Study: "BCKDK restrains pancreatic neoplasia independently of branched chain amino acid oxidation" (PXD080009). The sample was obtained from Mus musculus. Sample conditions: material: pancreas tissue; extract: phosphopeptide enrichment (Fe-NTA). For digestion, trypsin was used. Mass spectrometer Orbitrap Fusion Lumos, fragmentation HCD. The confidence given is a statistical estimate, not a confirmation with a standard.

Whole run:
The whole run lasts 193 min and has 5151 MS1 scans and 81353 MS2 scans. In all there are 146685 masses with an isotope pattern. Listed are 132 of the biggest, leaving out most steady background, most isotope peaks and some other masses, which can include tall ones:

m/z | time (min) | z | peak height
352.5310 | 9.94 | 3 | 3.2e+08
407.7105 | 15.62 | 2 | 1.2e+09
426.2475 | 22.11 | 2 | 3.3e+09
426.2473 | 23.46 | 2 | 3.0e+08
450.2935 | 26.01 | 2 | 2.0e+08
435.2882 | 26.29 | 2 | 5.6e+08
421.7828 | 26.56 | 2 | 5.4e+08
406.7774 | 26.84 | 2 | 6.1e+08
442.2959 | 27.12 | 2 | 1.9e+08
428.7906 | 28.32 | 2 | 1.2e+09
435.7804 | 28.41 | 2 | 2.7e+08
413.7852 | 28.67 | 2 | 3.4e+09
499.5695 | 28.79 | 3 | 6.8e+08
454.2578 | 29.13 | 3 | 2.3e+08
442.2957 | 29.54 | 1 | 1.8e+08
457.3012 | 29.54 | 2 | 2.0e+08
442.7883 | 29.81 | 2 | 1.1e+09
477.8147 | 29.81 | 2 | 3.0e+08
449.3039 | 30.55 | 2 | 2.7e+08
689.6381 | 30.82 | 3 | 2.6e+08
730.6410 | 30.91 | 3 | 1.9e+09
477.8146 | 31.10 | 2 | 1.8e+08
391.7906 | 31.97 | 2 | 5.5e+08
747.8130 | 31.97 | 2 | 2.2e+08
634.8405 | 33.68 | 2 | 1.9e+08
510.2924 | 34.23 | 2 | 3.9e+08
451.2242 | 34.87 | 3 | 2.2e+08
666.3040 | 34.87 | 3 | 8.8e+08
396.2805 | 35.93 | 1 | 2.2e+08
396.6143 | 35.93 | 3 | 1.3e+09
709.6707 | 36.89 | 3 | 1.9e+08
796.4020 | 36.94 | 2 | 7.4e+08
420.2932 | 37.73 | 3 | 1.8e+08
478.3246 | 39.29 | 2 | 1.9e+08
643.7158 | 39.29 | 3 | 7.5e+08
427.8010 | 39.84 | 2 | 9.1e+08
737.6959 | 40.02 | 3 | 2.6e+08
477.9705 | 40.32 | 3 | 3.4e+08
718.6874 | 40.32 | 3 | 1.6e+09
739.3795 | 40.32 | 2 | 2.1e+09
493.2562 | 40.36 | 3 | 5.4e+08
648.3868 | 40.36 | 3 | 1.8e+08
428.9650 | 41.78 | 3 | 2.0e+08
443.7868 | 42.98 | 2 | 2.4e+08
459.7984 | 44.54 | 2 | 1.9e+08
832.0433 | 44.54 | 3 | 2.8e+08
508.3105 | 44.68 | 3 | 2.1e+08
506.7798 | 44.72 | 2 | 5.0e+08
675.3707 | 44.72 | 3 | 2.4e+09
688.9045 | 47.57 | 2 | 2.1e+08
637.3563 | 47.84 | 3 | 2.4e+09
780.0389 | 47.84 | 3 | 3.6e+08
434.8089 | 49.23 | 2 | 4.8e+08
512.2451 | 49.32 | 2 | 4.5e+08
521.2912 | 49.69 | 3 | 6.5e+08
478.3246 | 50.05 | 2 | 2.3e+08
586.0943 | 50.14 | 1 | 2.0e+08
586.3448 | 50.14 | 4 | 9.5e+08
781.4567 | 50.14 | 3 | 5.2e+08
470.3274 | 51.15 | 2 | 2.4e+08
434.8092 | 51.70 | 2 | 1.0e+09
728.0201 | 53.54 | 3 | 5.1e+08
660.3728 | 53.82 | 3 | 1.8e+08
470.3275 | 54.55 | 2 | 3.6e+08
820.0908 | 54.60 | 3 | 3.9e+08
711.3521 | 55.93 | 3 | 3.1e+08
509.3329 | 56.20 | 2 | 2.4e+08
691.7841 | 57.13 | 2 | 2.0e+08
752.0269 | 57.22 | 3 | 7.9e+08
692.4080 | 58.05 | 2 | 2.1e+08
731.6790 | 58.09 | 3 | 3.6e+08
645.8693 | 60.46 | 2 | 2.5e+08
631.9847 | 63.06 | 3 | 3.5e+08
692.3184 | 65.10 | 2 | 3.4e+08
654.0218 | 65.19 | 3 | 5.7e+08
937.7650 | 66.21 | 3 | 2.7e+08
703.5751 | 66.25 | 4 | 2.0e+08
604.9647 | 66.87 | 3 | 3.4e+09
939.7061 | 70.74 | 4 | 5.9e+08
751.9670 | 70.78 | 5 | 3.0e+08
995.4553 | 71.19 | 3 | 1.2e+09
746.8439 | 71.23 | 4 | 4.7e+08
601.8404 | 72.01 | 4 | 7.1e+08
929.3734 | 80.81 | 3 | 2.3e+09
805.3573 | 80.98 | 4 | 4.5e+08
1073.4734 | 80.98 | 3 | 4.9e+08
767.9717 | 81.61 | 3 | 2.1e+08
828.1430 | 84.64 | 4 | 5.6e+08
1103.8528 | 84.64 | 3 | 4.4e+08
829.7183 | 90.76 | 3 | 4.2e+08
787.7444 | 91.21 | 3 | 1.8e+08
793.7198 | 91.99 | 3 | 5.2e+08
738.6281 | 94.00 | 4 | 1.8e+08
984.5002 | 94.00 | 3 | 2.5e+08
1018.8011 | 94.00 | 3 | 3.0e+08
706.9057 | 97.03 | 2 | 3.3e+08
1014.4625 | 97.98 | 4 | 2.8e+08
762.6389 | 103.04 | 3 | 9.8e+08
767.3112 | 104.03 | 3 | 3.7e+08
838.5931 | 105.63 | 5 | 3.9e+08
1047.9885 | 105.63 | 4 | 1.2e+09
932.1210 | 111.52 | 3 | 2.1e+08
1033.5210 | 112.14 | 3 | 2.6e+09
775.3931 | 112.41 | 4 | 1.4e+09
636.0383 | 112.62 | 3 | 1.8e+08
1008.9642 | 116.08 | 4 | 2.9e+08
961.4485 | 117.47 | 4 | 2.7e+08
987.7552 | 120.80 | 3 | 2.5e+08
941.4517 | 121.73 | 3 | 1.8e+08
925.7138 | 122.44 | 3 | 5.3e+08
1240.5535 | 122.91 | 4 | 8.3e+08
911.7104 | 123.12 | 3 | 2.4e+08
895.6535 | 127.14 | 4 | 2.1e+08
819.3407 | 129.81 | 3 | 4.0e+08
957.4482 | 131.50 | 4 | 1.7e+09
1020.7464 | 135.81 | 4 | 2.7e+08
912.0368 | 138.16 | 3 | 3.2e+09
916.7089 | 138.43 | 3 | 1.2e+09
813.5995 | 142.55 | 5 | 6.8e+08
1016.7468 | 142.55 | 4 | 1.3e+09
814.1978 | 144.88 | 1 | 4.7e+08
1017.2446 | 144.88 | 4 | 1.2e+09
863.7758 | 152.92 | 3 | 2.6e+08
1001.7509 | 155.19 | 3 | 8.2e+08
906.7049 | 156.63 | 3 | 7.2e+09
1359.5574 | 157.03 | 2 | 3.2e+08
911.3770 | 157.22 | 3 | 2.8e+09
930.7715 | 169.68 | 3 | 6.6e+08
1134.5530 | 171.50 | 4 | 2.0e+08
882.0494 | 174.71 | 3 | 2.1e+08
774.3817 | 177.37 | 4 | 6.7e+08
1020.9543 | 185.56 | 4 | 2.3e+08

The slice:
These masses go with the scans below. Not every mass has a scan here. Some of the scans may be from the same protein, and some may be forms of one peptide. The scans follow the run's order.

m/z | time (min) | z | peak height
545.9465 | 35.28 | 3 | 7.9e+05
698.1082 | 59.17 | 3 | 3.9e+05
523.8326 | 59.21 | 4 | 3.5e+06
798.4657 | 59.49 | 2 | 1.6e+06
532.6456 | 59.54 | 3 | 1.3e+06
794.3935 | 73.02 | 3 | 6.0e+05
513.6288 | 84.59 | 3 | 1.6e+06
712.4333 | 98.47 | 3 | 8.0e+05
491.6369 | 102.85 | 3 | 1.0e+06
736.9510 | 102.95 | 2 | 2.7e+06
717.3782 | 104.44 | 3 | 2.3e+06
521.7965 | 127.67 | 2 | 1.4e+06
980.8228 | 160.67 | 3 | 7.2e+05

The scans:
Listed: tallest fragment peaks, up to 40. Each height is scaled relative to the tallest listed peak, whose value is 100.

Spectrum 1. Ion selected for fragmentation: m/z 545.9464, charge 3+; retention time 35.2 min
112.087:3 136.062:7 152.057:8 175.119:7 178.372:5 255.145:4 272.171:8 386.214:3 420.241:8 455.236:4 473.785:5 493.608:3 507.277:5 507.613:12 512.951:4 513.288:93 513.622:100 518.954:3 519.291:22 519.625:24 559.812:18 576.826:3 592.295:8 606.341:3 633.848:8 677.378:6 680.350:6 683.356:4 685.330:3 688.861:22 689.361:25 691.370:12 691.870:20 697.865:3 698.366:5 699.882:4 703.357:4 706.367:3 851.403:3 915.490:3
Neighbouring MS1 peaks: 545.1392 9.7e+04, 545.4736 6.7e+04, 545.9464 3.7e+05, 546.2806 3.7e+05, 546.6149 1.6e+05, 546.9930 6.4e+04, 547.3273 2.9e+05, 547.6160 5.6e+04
Rank 1: [+304.2071]-DSVALRHS[+79.9663]NPR [almost certain, 99%]
Protein: Raftlin (Rftn1, Q6A0D4)
Marked peaks: immonium R-NH3 at 112.087; y1 at 175.119; y2-NH3 at 255.145; y2 at 272.171; y3 at 386.214; b1 at 420.241; y4-H3PO4 at 455.236; b6^2+ at 473.785; b2 at 507.277; parent-H3PO4^3+ at 513.288; parent-H3PO4^3+ M+1 at 513.622; y10-H3PO4^2+ at 559.812; b8-H3PO4^2+ at 576.826; y5-H3PO4 at 592.295; b3 at 606.341; b9-H3PO4^2+ at 633.848; b4 at 677.378

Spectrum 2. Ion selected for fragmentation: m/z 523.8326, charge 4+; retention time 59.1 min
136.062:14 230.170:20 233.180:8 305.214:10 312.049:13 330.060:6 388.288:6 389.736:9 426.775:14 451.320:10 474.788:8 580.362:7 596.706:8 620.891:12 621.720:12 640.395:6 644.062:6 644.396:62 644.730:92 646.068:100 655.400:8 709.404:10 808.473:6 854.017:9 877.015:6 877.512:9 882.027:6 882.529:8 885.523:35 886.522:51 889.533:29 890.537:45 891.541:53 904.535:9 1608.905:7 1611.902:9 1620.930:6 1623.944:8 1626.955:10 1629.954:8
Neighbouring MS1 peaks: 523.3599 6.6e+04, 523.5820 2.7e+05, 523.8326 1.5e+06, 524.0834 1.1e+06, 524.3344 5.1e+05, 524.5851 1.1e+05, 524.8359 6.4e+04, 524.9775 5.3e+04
Rank 1: [+304.2071]-K[+304.2071]DK[+304.2071]VEEK[+304.2071] [highly likely, 90%]
Protein: Ptms protein (Ptms, Q66JR8)
Marked peaks: cleaved tag at 305.214; b2^2+ at 426.775; y1 at 451.320; y2 at 580.362; y5^2+ at 620.891; y3 at 709.404; y4 at 808.473

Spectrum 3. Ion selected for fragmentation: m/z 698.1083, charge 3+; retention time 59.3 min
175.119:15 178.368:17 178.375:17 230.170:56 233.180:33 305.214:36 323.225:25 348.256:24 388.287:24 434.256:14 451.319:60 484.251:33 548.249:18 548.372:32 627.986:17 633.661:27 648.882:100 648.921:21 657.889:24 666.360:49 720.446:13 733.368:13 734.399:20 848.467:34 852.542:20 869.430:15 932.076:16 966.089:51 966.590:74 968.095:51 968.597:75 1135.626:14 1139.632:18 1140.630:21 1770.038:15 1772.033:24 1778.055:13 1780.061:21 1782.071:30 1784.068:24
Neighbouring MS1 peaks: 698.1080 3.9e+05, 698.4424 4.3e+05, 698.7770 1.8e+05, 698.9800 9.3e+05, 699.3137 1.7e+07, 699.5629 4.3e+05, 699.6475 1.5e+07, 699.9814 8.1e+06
Rank 1: [+304.2071]-K[+304.2071]DK[+304.2071]VEEK[+304.2071] [highly likely, 90%]
Protein: Ptms protein (Ptms, Q66JR8)
Marked peaks: cleaved tag at 305.214; y1 at 451.319; b2 at 852.542

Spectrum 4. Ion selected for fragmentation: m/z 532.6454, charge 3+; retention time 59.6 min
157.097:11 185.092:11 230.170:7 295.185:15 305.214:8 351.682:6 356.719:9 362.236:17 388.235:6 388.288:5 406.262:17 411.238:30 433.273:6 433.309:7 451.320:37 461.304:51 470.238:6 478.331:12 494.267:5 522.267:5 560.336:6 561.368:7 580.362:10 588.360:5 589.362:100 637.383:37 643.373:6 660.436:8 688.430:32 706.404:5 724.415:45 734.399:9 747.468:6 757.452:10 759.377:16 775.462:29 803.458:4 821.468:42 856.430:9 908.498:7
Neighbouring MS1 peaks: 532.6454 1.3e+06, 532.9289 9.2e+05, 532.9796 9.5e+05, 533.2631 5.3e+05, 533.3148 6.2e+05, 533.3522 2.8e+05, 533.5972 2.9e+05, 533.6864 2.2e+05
Rank 1: [+304.2071]-GVQVSPSGEK[+304.2071] [almost certain, 99%]
Protein: NADH dehydrogenase [ubiquinone] iron-sulfur protein 6, mitochondrial (Ndufs6, P52503)
Marked peaks: internal SP-CO at 157.097; internal SP at 185.092; cleaved tag at 305.214; b1 at 362.236; y5^2+ at 411.238; a2 at 433.309; y1 at 451.320; b2 at 461.304; a3 at 561.368; y2 at 580.362; b3 at 589.362; y3 at 637.383; a4 at 660.436; b4 at 688.430; y4-H2O at 706.404; y4 at 724.415; a5 at 747.468; b5-H2O at 757.452; b5 at 775.462; y5-H2O at 803.458; y5 at 821.468; y6 at 908.498

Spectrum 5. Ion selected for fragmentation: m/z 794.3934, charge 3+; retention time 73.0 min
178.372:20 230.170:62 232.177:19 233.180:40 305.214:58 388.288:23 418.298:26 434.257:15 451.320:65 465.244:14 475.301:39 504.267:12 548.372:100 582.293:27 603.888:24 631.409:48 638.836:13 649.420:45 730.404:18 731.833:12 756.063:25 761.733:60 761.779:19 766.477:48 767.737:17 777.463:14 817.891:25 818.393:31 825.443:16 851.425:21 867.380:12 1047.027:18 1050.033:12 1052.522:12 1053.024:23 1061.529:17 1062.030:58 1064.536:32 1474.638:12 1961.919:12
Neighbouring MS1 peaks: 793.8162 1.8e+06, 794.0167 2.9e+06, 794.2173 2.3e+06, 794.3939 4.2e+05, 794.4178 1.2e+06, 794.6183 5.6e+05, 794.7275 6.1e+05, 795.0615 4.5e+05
Rank 1: [+304.2071]-C[+57.0215]TLGDRSS[+79.9663]LENDTPK[+304.2071] [about even, 50%] / [+304.2071]-C[+57.0215]TLGDRS[+79.9663]SLENDTPK[+304.2071] [less likely, 35%] / [+304.2071]-C[+57.0215]T[+79.9663]LGDRSSLENDTPK[+304.2071] [less likely, 10%]
These differ only in where the modification sits.
Protein: Raftlin (Rftn1, Q6A0D4)
Marked peaks, taking the likeliest candidate: cleaved tag at 305.214; y1 at 451.320; b1 at 465.244; b6^2+ at 504.267; y2 at 548.372; b8-H3PO4^2+ at 582.293; y3-H2O at 631.409; b9-H3PO4^2+ at 638.836; y3 at 649.420; parent-H3PO4^3+ at 761.733; b12-H3PO4^2+ at 817.891; b12-H3PO4^2+ M+1 at 818.393; b5 at 851.425

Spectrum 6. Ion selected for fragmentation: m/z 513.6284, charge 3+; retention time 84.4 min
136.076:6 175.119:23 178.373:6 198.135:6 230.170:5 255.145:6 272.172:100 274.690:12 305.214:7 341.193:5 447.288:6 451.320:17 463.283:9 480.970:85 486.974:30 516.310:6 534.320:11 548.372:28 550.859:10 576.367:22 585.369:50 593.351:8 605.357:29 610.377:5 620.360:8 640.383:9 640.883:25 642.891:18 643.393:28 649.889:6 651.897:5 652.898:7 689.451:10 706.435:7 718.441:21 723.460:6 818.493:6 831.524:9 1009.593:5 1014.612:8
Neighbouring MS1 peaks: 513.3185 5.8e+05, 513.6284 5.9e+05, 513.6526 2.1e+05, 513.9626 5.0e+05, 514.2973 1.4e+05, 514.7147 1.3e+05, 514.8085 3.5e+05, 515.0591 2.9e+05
Rank 1: [+304.2071]-AASALLLRS[+79.9663]PR [almost certain, 99%]
Protein: Iron-sulfur cluster assembly enzyme ISCU (Iscu, Q9D7P6)
Marked peaks: y1 at 175.119; y2-NH3 at 255.145; y2 at 272.172; cleaved tag at 305.214; y3-H3PO4 at 341.193; b2 at 447.288; parent-H3PO4^3+ at 480.970; b3-H2O at 516.310; b3 at 534.320; b8^2+ at 550.859; b9-H3PO4^2+ at 585.369; b4 at 605.357; y5-H3PO4 at 610.377; b5 at 718.441; y6-H3PO4 at 723.460; b6 at 831.524

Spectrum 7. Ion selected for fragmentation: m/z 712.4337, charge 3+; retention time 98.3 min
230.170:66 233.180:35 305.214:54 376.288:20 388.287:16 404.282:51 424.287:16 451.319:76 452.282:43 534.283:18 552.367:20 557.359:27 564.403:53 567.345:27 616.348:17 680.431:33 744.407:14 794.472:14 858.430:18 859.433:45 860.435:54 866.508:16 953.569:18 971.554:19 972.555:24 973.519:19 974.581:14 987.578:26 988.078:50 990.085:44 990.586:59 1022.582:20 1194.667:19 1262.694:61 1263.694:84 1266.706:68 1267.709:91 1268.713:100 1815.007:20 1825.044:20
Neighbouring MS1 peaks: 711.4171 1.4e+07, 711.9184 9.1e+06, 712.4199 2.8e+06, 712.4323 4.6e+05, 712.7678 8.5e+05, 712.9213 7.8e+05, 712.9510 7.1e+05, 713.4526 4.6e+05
Rank 1: [+304.2071]-VYINLDK[+304.2071]ETK[+304.2071] [almost certain, 99%]
Protein: NADH dehydrogenase [ubiquinone] iron-sulfur protein 6, mitochondrial (Ndufs6, P52503)
Marked peaks: cleaved tag at 305.214; a1 at 376.288; b1 at 404.282; y1 at 451.319; y2 at 552.367; y4^2+ at 557.359; b2 at 567.345; b3 at 680.431; b4 at 794.472; y9^2+ at 866.508; b6 at 1022.582

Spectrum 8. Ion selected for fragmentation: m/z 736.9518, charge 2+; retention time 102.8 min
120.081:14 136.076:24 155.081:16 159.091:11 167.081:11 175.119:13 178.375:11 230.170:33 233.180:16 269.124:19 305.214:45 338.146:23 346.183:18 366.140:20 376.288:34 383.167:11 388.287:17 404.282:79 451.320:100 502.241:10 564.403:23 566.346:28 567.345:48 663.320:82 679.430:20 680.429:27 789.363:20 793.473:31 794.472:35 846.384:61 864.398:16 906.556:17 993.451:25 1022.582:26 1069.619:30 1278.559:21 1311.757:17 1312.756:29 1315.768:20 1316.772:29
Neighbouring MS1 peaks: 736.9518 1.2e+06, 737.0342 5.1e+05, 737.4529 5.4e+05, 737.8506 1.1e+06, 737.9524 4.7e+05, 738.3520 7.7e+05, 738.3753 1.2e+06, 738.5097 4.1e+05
Against scan 7, this peptide measures about 662.39 Da lighter. Recurring here: that scan's b1, b2, b3, b4, b6 and y1.
Rank 1: [+304.2071]-VYINLDK[+304.2071] [almost certain, 99%]
Protein: NADH dehydrogenase [ubiquinone] iron-sulfur protein 6, mitochondrial (Ndufs6, P52503)
Marked peaks: immonium Y at 136.076; cleaved tag at 305.214; a1 at 376.288; b1 at 404.282; y1 at 451.320; y2 at 566.346; b2 at 567.345; y3 at 679.430; b3 at 680.429; y4 at 793.473; b4 at 794.472; y5 at 906.556; b6 at 1022.582; y6 at 1069.619

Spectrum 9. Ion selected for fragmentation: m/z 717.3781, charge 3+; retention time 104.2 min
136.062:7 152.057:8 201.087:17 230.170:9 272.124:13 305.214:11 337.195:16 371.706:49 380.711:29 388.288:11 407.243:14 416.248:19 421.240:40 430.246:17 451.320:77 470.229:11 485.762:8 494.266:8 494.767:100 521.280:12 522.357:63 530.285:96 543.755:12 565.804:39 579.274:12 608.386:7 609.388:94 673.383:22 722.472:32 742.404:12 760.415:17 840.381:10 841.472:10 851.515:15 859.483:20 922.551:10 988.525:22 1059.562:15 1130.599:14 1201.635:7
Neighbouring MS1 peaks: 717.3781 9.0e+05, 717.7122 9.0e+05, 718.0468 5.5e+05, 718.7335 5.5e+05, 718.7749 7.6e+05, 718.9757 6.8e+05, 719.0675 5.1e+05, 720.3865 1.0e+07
Rank 1: [+42.0106]-S[+79.9663]EK[+304.2071]SVEAAAELSAK[+304.2071] [almost certain, 99%]
Protein: Ptms protein (Ptms, Q66JR8)
Marked peaks: internal EA at 201.087; internal EAA at 272.124; cleaved tag at 305.214; b3-H3PO4^2+ at 337.195; b4-H3PO4^2+ at 380.711; b5-H3PO4^2+ at 430.246; y1 at 451.320; b5-H2O^2+ at 470.229; b6-H3PO4^2+ at 494.767; y2 at 522.357; b7-H3PO4^2+ at 530.285; b6^2+ at 543.755; b8-H3PO4^2+ at 565.804; b7^2+ at 579.274; y3 at 609.388; b3-H3PO4 at 673.383; y4 at 722.472; b4-H3PO4 at 760.415; b4-H2O at 840.381; y5 at 851.515; b5-H3PO4 at 859.483; y6 at 922.551; b6-H3PO4 at 988.525; b7-H3PO4 at 1059.562; b8-H3PO4 at 1130.599; b9-H3PO4 at 1201.635

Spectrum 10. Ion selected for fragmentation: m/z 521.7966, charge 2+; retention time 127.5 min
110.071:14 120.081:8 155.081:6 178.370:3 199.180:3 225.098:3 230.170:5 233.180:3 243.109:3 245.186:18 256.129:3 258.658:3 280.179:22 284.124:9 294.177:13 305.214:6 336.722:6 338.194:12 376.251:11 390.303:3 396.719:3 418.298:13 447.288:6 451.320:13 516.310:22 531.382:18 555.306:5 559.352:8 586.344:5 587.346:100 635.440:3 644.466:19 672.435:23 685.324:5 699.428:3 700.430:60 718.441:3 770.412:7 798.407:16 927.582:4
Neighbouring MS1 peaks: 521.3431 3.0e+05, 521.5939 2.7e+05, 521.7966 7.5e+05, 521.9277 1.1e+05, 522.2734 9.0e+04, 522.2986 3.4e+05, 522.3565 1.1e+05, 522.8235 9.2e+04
Rank 1: [+304.2071]-AAS[+79.9663]ALLL [almost certain, 99%]
Protein: Iron-sulfur cluster assembly enzyme ISCU (Iscu, Q9D7P6)
Marked peaks: y2 at 245.186; cleaved tag at 305.214; b1 at 376.251; b2 at 447.288; b3-H3PO4 at 516.310; b4-H3PO4 at 587.346; b4 at 685.324; b5-H3PO4 at 700.430; a5 at 770.412; b5 at 798.407

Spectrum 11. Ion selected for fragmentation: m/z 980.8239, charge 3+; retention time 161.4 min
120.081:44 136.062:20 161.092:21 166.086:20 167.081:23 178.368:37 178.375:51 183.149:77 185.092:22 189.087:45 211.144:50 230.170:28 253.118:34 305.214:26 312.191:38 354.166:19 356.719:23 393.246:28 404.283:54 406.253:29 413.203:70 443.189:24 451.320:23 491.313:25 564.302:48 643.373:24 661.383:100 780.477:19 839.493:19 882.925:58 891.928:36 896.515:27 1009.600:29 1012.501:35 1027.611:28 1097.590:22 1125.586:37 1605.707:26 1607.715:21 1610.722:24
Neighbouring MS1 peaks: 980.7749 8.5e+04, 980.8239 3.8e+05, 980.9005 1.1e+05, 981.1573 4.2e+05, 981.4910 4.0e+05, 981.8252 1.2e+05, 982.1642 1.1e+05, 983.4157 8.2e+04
Rank 1: [+304.2071]-VSTS[+79.9663]PVGLPSIDPSGNSPSAAAPLTSF [highly likely, 85%]
Protein: Ankyrin repeat and KH domain containing 1 (Ankhd1, E9PUR0)
Marked peaks: immonium F at 120.081; y1 at 166.086; y2 at 253.118; cleaved tag at 305.214; internal PLT at 312.191; y3 at 354.166; b1 at 404.283; internal PSID at 413.203; internal PSGNS at 443.189; b2 at 491.313; y5 at 564.302; b4-H3PO4 at 661.383; b7 at 1012.501; b8-H3PO4 at 1027.611; a8 at 1097.590; b8 at 1125.586

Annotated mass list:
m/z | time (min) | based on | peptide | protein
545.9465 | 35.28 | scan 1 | [+304.2071]-DSVALRHS[+79.9663]NPR | Rftn1
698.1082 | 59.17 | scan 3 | [+304.2071]-K[+304.2071]DK[+304.2071]VEEK[+304.2071] | Ptms
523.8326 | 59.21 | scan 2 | [+304.2071]-K[+304.2071]DK[+304.2071]VEEK[+304.2071] | Ptms
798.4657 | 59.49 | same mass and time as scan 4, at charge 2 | [+304.2071]-GVQVSPSGEK[+304.2071] | Ndufs6
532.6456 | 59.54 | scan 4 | [+304.2071]-GVQVSPSGEK[+304.2071] | Ndufs6
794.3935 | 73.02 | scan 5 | [+304.2071]-C[+57.0215]TLGDRSS[+79.9663]LENDTPK[+304.2071] (site uncertain) | Rftn1
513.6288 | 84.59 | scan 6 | [+304.2071]-AASALLLRS[+79.9663]PR | Iscu
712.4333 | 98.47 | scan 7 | [+304.2071]-VYINLDK[+304.2071]ETK[+304.2071] | Ndufs6
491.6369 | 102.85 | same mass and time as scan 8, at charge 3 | [+304.2071]-VYINLDK[+304.2071] | Ndufs6
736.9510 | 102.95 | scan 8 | [+304.2071]-VYINLDK[+304.2071] | Ndufs6
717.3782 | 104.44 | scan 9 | [+42.0106]-S[+79.9663]EK[+304.2071]SVEAAAELSAK[+304.2071] | Ptms
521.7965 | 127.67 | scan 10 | [+304.2071]-AAS[+79.9663]ALLL | Iscu
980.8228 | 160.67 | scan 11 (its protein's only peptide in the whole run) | [+304.2071]-VSTS[+79.9663]PVGLPSIDPSGNSPSAAAPLTSF | Ankhd1 (rests on one peptide)

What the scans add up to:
- Scans 1 and 5: 2 peptides of Raftlin (Rftn1, Q6A0D4). These scans cover residues 192-206 and 529-539 of its 554 residues.
- Scans 2, 3 and 9: 2 peptides of Ptms protein (Ptms, Q66JR8). These scans cover residues 111-124 and 130-136 of its 211 residues.
- Scans 4, 7 and 8: 3 peptides of NADH dehydrogenase [ubiquinone] iron-sulfur protein 6, mitochondrial (Ndufs6, P52503). These scans cover residues 21-30 and 91-100 of its 116 residues.
- Scans 6 and 10: 2 peptides of Iron-sulfur cluster assembly enzyme ISCU (Iscu, Q9D7P6). These scans cover residues 13-23 of its 168 residues.